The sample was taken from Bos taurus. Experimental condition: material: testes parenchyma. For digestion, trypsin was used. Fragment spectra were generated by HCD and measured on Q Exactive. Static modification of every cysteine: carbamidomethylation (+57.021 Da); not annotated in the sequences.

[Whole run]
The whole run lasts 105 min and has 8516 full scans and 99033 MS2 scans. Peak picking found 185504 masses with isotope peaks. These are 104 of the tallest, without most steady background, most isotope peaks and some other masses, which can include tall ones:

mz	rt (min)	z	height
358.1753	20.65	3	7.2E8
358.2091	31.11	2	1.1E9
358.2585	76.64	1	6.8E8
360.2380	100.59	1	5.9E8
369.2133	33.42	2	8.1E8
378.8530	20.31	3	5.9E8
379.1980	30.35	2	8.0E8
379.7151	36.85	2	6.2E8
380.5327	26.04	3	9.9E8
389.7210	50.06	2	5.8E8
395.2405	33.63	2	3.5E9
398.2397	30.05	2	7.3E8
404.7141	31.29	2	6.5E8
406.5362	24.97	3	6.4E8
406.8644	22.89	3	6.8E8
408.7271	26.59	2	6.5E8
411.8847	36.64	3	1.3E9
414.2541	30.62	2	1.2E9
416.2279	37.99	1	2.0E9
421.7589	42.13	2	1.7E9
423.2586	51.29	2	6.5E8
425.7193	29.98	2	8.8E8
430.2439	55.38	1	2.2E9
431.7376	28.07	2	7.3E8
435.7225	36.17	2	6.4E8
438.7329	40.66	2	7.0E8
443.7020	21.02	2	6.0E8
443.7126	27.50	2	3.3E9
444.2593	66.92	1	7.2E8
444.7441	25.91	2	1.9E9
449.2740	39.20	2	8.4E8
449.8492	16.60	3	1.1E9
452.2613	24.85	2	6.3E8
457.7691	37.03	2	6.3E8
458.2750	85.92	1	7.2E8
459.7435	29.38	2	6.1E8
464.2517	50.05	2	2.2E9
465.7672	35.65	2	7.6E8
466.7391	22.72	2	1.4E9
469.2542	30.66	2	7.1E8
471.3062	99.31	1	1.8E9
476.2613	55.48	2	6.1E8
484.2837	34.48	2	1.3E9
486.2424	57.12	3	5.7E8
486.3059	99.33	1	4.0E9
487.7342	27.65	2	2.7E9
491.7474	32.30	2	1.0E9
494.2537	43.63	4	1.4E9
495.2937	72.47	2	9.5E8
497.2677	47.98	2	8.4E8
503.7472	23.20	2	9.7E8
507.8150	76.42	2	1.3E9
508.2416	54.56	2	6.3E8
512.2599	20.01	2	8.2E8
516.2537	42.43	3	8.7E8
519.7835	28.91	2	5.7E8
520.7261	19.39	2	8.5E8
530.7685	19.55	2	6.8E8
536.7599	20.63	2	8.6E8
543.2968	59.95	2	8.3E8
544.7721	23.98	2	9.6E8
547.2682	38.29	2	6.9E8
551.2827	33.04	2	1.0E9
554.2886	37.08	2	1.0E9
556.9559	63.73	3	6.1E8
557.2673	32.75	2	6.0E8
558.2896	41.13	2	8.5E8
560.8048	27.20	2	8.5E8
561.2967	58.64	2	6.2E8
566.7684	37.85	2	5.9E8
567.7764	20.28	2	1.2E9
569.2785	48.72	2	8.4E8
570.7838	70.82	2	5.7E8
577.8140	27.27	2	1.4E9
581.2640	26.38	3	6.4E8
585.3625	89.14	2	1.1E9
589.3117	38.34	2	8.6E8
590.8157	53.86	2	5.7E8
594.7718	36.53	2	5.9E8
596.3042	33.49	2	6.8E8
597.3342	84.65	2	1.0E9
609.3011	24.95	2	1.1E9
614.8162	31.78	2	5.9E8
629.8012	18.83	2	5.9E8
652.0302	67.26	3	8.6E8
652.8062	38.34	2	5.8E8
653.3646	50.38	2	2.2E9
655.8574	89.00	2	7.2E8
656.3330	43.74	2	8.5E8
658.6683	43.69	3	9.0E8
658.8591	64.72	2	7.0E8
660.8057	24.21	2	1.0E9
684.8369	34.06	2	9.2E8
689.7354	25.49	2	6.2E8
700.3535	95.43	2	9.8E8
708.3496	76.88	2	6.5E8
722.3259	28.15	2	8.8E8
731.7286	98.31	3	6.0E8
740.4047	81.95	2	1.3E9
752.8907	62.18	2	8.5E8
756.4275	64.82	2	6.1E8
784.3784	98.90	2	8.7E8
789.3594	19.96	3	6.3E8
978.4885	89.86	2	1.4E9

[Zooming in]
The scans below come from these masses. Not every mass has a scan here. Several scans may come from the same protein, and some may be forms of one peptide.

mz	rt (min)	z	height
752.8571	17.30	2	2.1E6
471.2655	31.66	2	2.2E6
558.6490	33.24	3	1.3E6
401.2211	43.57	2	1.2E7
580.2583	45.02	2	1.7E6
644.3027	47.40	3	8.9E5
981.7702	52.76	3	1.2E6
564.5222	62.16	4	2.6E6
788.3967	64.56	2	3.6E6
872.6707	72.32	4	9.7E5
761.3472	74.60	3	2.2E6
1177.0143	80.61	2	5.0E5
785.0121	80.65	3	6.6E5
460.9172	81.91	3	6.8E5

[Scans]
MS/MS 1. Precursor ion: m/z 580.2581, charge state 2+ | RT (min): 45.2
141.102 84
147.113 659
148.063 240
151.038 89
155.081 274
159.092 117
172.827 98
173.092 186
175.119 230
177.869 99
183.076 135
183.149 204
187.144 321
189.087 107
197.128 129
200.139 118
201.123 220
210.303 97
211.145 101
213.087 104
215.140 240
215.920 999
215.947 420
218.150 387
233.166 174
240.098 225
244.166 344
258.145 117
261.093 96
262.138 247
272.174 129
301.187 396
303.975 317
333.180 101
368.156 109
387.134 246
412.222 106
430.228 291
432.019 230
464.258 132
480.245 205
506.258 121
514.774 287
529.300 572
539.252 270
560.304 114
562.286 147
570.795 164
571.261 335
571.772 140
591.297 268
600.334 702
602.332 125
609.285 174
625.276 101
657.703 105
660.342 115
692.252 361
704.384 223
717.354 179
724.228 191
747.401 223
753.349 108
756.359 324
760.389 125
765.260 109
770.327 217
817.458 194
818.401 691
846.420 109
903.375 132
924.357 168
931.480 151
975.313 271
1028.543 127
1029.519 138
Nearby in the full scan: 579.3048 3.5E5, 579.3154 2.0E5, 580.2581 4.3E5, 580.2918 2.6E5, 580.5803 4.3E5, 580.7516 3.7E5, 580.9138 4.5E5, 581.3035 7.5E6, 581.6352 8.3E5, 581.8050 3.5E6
Peak assignments: 147.113 is y1; 218.150 is y2; 333.180 is y3; 480.245 is y4; 609.285 is y5; 756.359 is y6; 200.139 is y2-H2O; 201.123 is y2-NH3; 240.098 is b2-NH3; 387.134 is b3-NH3; 924.357 is b7-H2O; 571.261 is parent-H2O²⁺
Best hit: QQM(ox)FEFDAK - secure

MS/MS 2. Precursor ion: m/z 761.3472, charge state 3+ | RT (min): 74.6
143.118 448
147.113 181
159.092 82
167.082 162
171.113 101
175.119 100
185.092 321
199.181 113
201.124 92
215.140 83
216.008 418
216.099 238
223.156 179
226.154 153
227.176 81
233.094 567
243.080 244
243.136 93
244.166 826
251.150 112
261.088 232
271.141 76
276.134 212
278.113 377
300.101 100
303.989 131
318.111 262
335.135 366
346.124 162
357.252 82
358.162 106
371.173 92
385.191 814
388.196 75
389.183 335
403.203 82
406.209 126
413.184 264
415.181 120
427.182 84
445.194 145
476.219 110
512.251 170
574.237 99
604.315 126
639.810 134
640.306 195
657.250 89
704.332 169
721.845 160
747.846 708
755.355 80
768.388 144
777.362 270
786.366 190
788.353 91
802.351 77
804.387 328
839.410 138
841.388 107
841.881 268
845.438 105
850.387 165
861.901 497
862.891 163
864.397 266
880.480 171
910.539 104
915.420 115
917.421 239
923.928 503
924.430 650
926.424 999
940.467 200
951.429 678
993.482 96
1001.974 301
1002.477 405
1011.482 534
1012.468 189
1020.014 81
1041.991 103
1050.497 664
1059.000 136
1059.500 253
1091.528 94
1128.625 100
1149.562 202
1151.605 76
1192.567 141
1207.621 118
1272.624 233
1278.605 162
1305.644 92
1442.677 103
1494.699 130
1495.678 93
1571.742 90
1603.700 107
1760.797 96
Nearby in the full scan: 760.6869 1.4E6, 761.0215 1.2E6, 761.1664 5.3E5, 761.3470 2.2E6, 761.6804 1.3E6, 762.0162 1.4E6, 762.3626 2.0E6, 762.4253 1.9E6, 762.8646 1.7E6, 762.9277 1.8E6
Peak assignments: 175.119 is y1; 512.251 is y4; 640.306 is y5; 777.362 is y6; 389.183 is y6²⁺; 864.397 is y7; 951.429 is y8; 476.219 is y8²⁺; 1050.497 is y9; 1149.562 is y10; 1278.605 is y11; 639.810 is y11²⁺; 704.332 is y12²⁺; 1494.699 is y13; 747.846 is y13²⁺; 804.387 is y14²⁺; 861.901 is y15²⁺; 926.424 is y16²⁺; 1011.482 is y18²⁺; 261.088 is b2; 318.111 is b3; 788.353 is b7; 917.421 is y16-H2O²⁺; 1002.477 is y18-H2O²⁺; 243.080 is b2-H2O; 300.101 is b3-H2O; 413.184 is b4-H2O; 657.250 is b6-H2O; 233.094 is a2; 143.118 is GI-CO internal; 171.113 is GI internal; 201.124 is IS internal; 215.140 is IE-CO internal; 216.099 is QS internal; 243.136 is IE internal; 346.124 is SEE internal; 358.162 is IED internal; 415.181 is GIED internal; 445.194 is EDIS internal
Best hit: EMGIEDISEEVVSSHQSYSR - secure

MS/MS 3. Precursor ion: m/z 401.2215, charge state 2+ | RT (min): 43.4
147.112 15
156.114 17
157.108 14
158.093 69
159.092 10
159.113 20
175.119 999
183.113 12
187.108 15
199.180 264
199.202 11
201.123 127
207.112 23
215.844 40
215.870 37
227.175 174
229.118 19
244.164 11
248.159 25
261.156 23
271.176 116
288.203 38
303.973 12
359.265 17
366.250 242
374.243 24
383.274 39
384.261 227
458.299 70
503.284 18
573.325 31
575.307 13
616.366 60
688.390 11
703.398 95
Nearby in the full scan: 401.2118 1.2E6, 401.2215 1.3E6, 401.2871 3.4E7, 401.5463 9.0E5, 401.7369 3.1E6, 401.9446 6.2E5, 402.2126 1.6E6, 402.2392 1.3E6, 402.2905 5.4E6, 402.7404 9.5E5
Peak assignments: nothing assigned
Best hit: none found

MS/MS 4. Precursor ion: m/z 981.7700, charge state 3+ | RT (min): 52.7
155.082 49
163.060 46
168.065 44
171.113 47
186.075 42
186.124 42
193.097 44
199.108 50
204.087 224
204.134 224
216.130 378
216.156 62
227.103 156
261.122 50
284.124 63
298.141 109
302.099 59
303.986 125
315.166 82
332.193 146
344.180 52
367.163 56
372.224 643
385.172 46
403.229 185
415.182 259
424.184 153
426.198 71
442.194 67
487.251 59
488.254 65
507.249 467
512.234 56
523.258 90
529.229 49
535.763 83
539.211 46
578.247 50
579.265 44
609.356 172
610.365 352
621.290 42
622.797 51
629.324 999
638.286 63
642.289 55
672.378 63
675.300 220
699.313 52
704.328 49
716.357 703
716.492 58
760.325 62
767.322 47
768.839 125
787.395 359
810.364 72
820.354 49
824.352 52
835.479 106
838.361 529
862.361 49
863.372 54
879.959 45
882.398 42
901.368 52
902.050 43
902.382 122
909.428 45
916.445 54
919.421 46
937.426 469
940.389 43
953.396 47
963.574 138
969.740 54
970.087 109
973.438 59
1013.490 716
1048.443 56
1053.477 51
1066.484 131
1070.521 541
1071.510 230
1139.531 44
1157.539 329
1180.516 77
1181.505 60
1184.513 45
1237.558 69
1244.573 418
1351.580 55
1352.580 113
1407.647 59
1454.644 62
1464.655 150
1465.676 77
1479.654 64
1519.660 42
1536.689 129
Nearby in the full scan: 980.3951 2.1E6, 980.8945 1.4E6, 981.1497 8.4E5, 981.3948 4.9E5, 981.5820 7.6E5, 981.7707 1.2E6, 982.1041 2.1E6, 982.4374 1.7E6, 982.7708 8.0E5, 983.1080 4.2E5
Peak assignments: 204.134 is y2; 332.193 is y3; 403.229 is y4; 629.324 is y6; 315.166 is y6²⁺; 716.357 is y7; 787.395 is y8; 916.445 is y9; 1013.490 is y10; 507.249 is y10²⁺; 1070.521 is y11; 535.763 is y11²⁺; 1157.539 is y12; 1244.573 is y13; 622.797 is y13²⁺; 1407.647 is y14; 704.328 is y14²⁺; 1464.655 is y15; 882.398 is y19²⁺; 1053.477 is y22²⁺; 171.113 is b2; 415.182 is b4; 512.234 is b5; 675.300 is b6; 838.361 is b7; 937.426 is b8; 1066.484 is b9; 1180.516 is b10; 1351.580 is b13; 1479.654 is b14; 186.124 is y2-H2O; 1139.531 is y12-H2O; 820.354 is b7-H2O; 919.421 is b8-H2O; 810.364 is a7; 155.082 is GP internal; 199.108 is PE-CO internal; 227.103 is PE internal; 261.122 is PY internal; 284.124 is GPE internal; 298.141 is PEA internal; 302.099 is GED internal; 385.172 is PEAS internal; 424.184 is PYY internal; 426.198 is PEAQ internal; 523.258 is PYYV internal; 539.211 is DPYY internal
Best hit: LGEDPYYVENGGGQGYSSGPEASPEAQGK - secure

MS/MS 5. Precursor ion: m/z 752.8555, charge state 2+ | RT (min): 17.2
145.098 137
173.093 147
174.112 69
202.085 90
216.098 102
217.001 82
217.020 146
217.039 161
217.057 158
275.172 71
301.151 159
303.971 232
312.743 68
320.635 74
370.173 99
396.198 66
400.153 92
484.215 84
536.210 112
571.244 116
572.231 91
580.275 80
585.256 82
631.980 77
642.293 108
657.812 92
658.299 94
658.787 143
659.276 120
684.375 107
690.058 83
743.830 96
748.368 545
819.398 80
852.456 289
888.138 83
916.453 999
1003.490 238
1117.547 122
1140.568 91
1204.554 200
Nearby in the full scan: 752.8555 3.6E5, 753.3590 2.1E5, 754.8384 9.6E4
Peak assignments: 275.172 is y3; 580.275 is y6; 748.368 is y8; 819.398 is y9; 916.453 is y10; 1003.490 is y11; 1117.547 is y12; 1204.554 is y13; 173.093 is b2; 301.151 is b3; 852.456 is y10-CH4SO; 1140.568 is y13-CH4SO; 657.812 is y14-H2O²⁺; 658.299 is y14-NH3²⁺; 370.173 is b4-H2O; 484.215 is b5-H2O; 571.244 is b6-H2O; 572.231 is b6-NH3; 145.098 is a2; 216.098 is QS internal
Best hit: TAQSNSPAPASAM(ox)AGK - secure

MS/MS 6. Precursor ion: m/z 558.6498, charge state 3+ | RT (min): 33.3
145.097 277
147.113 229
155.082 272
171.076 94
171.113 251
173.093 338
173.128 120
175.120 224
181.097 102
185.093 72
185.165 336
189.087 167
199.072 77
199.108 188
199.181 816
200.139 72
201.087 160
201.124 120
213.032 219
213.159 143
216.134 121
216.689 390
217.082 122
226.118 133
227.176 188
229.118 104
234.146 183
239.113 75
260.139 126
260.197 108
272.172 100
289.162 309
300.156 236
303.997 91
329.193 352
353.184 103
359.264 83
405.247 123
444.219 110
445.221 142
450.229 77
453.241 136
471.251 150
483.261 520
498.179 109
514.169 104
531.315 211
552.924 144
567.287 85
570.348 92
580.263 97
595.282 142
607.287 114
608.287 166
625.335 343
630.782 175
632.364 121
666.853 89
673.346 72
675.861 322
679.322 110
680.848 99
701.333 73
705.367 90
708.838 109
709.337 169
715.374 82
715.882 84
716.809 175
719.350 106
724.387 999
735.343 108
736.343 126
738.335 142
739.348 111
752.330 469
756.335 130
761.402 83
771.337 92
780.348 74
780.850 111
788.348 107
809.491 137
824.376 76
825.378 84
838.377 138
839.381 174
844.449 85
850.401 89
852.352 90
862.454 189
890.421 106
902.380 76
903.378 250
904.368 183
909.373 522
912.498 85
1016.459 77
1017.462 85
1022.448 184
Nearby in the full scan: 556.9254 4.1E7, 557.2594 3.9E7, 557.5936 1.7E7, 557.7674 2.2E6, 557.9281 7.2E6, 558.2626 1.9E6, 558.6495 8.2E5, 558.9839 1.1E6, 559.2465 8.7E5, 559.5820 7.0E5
Peak assignments: 147.113 is y1; 234.146 is y2; 531.315 is y5; 632.364 is y6; 761.402 is y7; 862.454 is y8; 625.335 is y12²⁺; 675.861 is y13²⁺; 724.387 is y14²⁺; 483.261 is y14³⁺; 227.176 is b2; 216.134 is y2-H2O; 844.449 is y8-H2O; 666.853 is y13-H2O²⁺; 199.181 is a2; 300.156 is PTT internal
Best hit: IIPTTASKTETPTVSK - secure

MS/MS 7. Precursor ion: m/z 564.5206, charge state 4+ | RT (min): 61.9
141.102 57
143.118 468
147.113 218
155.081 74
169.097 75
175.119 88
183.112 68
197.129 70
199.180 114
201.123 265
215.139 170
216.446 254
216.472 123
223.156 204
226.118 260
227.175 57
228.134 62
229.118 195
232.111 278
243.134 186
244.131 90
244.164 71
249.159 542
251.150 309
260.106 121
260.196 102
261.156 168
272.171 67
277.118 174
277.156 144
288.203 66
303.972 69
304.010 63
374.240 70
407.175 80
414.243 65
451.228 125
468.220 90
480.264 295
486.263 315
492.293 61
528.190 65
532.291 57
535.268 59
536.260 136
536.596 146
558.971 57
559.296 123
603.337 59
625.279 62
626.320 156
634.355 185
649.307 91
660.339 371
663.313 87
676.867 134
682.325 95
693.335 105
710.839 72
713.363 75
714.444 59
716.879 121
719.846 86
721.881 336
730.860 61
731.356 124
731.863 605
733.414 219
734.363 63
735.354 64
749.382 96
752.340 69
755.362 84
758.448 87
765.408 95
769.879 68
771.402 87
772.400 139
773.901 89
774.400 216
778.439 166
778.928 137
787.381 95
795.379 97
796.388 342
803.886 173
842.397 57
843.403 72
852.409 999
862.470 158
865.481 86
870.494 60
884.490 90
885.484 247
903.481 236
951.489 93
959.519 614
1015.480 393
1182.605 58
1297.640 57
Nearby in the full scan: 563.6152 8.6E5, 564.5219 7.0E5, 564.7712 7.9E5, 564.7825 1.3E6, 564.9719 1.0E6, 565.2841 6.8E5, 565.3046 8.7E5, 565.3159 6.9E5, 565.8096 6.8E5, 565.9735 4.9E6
Peak assignments: 147.113 is y1; 261.156 is y2; 374.240 is y3; 951.489 is y8; 719.846 is y12²⁺; 755.362 is y13²⁺; 803.886 is y14²⁺; 536.260 is y14³⁺; 260.106 is b2; 407.175 is b3; 649.307 is b5; 244.131 is y2-NH3; 710.839 is y12-H2O²⁺; 795.379 is y14-NH3²⁺; 232.111 is a2; 536.596 is y14³⁺ isotope
Best hit: CVFELPAEN(deam)DKPHDVEINK - favoured

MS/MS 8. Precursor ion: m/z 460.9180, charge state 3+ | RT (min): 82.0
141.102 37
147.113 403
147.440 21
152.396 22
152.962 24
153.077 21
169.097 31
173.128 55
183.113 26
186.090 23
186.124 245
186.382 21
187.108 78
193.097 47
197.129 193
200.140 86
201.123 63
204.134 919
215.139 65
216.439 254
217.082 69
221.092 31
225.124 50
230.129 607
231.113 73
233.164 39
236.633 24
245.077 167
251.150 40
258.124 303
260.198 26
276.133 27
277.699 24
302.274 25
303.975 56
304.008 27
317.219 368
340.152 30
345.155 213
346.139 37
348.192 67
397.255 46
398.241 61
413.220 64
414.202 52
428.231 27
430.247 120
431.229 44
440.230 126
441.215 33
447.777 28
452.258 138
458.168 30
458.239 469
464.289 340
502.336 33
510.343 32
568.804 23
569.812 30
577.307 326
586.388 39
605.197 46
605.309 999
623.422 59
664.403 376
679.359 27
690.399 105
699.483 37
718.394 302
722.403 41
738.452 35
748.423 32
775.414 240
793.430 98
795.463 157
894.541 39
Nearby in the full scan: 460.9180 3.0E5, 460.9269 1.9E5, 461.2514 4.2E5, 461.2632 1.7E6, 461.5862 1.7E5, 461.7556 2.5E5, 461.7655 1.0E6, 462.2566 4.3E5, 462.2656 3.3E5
Peak assignments: 147.113 is y1; 260.198 is y2; 397.255 is y3; 510.343 is y4; 623.422 is y5; 738.452 is y6; 795.463 is y7; 398.241 is y7²⁺; 894.541 is y8; 447.777 is y8²⁺; 569.812 is y10²⁺; 225.124 is b2-H2O; 340.152 is b3-H2O; 215.139 is a2
Best hit: EIDEVGDLLHLK - probable

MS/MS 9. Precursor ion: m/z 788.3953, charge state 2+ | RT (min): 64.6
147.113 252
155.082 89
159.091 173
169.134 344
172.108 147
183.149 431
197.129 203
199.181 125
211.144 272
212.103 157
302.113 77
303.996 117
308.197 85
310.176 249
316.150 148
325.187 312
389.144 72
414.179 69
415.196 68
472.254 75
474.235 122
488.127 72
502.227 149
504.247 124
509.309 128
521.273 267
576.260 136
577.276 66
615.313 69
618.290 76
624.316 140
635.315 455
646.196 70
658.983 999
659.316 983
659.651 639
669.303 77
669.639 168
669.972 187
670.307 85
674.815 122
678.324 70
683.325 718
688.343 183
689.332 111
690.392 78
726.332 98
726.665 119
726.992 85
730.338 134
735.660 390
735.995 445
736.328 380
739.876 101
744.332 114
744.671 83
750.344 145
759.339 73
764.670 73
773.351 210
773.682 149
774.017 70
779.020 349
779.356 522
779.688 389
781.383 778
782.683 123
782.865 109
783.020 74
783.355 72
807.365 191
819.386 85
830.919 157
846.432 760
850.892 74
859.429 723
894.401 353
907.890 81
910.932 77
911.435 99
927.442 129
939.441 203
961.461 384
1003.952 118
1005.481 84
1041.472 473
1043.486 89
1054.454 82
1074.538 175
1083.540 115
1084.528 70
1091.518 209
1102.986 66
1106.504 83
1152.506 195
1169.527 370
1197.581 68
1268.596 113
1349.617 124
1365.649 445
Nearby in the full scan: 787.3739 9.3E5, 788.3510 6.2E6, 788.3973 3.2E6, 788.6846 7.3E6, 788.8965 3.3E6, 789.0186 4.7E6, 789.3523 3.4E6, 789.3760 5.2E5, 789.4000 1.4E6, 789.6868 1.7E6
Peak assignments: 147.113 is y1; 750.344 is y6; 807.365 is y7; 894.401 is y8; 1041.472 is y9; 1169.527 is y10; 1268.596 is y11; 1365.649 is y12; 683.325 is y12²⁺; 739.876 is y13²⁺; 211.144 is b2; 308.197 is b3; 618.290 is y5-H2O; 1152.506 is y10-NH3; 576.260 is y10-H2O²⁺; 674.815 is y12-NH3²⁺; 183.149 is a2; 325.187 is PVQ internal; 472.254 is PVQF internal
Best hit: PLPVQFSGNCSLEK - secure

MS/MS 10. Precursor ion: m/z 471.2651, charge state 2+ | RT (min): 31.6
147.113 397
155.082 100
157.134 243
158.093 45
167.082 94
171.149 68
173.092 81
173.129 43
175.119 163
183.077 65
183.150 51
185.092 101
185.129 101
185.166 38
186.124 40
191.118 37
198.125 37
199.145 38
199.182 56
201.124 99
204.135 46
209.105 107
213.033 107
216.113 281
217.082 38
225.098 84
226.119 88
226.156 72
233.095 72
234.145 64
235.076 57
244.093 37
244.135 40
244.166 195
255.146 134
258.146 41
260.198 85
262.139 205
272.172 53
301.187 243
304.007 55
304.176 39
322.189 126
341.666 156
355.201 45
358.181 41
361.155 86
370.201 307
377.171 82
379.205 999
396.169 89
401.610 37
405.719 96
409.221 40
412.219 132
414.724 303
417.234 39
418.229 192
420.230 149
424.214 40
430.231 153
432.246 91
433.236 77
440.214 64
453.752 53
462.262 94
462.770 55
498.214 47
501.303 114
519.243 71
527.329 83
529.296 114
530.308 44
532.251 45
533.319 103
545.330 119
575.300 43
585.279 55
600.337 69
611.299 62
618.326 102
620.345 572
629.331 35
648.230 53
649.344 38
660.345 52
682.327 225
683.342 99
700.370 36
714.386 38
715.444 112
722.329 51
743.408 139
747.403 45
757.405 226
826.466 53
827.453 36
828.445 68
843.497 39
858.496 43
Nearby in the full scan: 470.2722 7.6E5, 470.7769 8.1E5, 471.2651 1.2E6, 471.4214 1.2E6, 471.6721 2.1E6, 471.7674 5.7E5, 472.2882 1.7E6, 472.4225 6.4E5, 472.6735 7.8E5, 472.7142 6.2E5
Peak assignments: 147.113 is y1; 260.198 is y2; 420.230 is y3; 533.319 is y4; 620.345 is y5; 757.405 is y6; 379.205 is y6²⁺; 828.445 is y7; 414.724 is y7²⁺; 185.129 is b2; 322.189 is b3; 409.221 is b4; 682.327 is b6; 341.666 is b6²⁺; 370.201 is y6-H2O²⁺; 405.719 is y7-H2O²⁺; 304.176 is b3-H2O; 157.134 is a2; 462.262 is parent-H2O²⁺; 173.129 is SI-CO internal; 201.124 is SI internal; 209.105 is AH internal; 225.098 is HS internal; 361.155 is SIC internal; 498.214 is HSIC internal
Best hit: LAHSICLK - secure

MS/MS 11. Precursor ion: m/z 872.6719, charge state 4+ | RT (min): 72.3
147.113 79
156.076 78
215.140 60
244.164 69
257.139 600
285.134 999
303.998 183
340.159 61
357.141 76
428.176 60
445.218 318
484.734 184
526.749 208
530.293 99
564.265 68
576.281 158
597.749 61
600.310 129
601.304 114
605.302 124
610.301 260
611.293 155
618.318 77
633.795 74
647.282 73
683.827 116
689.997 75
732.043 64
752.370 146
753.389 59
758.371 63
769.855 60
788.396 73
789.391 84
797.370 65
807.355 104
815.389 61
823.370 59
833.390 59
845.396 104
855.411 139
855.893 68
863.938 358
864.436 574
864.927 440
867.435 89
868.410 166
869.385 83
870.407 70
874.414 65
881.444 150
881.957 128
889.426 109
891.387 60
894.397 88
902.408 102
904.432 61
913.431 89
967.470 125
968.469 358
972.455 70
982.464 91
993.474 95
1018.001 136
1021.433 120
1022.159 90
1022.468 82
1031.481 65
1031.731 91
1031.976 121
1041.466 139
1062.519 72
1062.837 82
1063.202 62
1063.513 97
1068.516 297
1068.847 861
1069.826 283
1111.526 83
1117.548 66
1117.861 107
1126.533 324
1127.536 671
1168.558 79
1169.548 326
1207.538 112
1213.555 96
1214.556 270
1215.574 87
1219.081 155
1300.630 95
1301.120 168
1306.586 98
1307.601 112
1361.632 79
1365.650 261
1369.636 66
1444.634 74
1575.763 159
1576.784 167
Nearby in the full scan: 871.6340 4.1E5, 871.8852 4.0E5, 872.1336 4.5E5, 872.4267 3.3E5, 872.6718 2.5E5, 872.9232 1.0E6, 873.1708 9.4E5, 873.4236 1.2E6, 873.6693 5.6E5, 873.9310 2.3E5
Against scan 9, the neutral mass is about 1911.88 Da heavier. Recurring here: scan 9's y1, y7, y8, y9, y10 and y12.
Peak assignments: 147.113 is y1; 807.355 is y7; 894.397 is y8; 1041.466 is y9; 1169.548 is y10; 1365.650 is y12; 1575.763 is y14; 788.396 is y14²⁺; 1111.526 is y21²⁺; 1068.516 is y30³⁺; 1117.548 is y31³⁺; 285.134 is b2; 752.370 is b7; 889.426 is b8; 445.218 is b8²⁺; 526.749 is b9²⁺; 576.281 is b10²⁺; 633.795 is b11²⁺; 913.431 is b26³⁺; 564.265 is b5-H2O; 1215.574 is b23-NH3²⁺; 257.139 is a2; 868.410 is parent-NH3⁴⁺; 605.302 is PEAGIH internal; 1068.847 is y30³⁺ isotope
Best hit: HFPEAGIHYVDSTTGDGKPLPVQFSGNCSLEK - probable

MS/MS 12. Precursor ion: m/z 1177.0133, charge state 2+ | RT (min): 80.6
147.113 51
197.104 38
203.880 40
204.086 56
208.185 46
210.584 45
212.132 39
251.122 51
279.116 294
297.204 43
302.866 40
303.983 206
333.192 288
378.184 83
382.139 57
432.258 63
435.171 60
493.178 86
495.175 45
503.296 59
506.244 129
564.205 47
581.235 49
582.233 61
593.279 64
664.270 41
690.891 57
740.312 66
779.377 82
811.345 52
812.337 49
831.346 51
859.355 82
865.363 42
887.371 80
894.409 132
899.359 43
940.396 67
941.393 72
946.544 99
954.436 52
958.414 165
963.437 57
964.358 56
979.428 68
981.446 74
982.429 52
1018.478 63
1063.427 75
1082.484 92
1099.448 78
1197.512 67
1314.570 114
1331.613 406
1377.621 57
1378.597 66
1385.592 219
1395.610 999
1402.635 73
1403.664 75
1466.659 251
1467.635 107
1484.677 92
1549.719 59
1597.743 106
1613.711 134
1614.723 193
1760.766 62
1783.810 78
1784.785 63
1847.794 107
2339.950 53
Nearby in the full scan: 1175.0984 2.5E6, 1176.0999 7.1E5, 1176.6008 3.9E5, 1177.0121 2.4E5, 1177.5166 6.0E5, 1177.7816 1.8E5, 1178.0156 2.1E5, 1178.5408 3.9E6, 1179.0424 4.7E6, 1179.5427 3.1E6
Peak assignments: 147.113 is y1; 333.192 is y2; 432.258 is y3; 503.296 is y4; 779.377 is y6; 894.409 is y7; 981.446 is y8; 1082.484 is y9; 1197.512 is y10; 1395.610 is y12; 1466.659 is y13; 1613.711 is y14; 1760.766 is y15; 1847.794 is y16; 279.116 is b2; 378.184 is b3; 506.244 is b4; 593.279 is b5; 740.312 is b6; 887.371 is b7; 958.414 is b8; 963.437 is y8-H2O; 1331.613 is y12-CH4SO; 1377.621 is y12-H2O; 1378.597 is y12-NH3; 1549.719 is y14-CH4SO; 979.428 is y17-H2O²⁺; 940.396 is b8-H2O; 941.393 is b8-NH3; 251.122 is a2; 1614.723 is y14 isotope
Best hit: FMVQSM(ox)FAPTDTSDM(ox)EAVWK - secure

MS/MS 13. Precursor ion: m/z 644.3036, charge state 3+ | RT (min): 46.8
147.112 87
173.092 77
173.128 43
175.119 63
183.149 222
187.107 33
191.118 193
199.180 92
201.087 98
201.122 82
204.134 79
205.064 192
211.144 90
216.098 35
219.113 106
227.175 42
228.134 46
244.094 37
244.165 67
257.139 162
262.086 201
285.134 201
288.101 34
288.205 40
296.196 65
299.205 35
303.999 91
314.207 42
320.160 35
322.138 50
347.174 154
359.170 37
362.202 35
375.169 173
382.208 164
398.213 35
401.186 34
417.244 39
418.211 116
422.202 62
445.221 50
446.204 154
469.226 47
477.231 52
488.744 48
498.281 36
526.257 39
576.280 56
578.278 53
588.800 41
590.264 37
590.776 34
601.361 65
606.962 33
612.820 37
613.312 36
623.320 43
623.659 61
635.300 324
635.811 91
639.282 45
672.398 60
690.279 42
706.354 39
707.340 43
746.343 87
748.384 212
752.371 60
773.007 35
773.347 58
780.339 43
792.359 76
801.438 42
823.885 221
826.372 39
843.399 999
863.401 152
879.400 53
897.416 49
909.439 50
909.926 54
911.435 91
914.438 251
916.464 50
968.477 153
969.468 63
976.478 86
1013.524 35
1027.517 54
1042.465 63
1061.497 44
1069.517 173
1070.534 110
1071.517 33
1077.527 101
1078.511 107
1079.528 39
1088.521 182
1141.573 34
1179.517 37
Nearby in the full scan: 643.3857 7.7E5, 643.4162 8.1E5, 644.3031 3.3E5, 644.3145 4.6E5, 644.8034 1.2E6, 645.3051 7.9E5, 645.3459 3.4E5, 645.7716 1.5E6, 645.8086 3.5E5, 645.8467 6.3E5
Relative to scan 11, the neutral mass is about 1556.77 Da lighter. Recurring here: scan 11's b2, b7, b8²⁺, b10²⁺ and y1.
Peak assignments: 147.112 is y1; 204.134 is y2; 477.231 is y5; 578.278 is y6; 780.339 is y8; 879.400 is y9; 1042.465 is y10; 1179.517 is y11; 590.264 is y11²⁺; 823.885 is y16²⁺; 897.416 is y17²⁺; 285.134 is b2; 639.282 is b6; 752.371 is b7; 445.221 is b8²⁺; 576.280 is b10²⁺; 187.107 is y2-NH3; 257.139 is a2
Best hit: HFPEAGIHYVDSTTGDGK - secure

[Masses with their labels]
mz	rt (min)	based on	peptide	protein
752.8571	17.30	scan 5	TAQSNSPAPASAM(ox)AGK	VAPB
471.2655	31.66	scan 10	LAHSICLK	CD34
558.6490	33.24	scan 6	IIPTTASKTETPTVSK	VAPB
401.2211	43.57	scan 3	unlabelled	-
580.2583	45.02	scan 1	QQM(ox)FEFDAK	UCHL5
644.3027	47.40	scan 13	HFPEAGIHYVDSTTGDGK	NDUFA10
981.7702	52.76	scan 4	LGEDPYYVENGGGQGYSSGPEASPEAQGK	CD34
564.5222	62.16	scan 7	CVFELPAEN(deam)DKPHDVEINK (uncertain)	VAPB, if the peptide is right
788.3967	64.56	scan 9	PLPVQFSGNCSLEK	NDUFA10
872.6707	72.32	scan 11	HFPEAGIHYVDSTTGDGKPLPVQFSGNCSLEK	NDUFA10
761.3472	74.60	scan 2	EMGIEDISEEVVSSHQSYSR	CD34
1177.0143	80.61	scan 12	FMVQSM(ox)FAPTDTSDM(ox)EAVWK	VAPB
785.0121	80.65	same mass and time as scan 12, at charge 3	FMVQSM(ox)FAPTDTSDM(ox)EAVWK	VAPB
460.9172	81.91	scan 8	EIDEVGDLLHLK	SPTLC2

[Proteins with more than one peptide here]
- Scans 2, 4 and 10: 3 peptides of CD34 molecule (CD34, A0A3Q1LL53). These scans cover residues 189-196, 267-286 and 322-350 of its 383 residues.
- Scans 5, 6 and 12: 3 peptides of Vesicle-associated membrane protein-associated protein B (VAPB, A2VDZ9). These scans cover residues 88-107, 140-155 and 201-216 of its 243 residues. Scan 7 may belong here too.
- Scans 9, 11 and 13: 3 peptides of NADH dehydrogenase [ubiquinone] 1 alpha subcomplex subunit 10, mitochondrial (NDUFA10, P34942). These scans cover residues 73-104 of its 343 residues.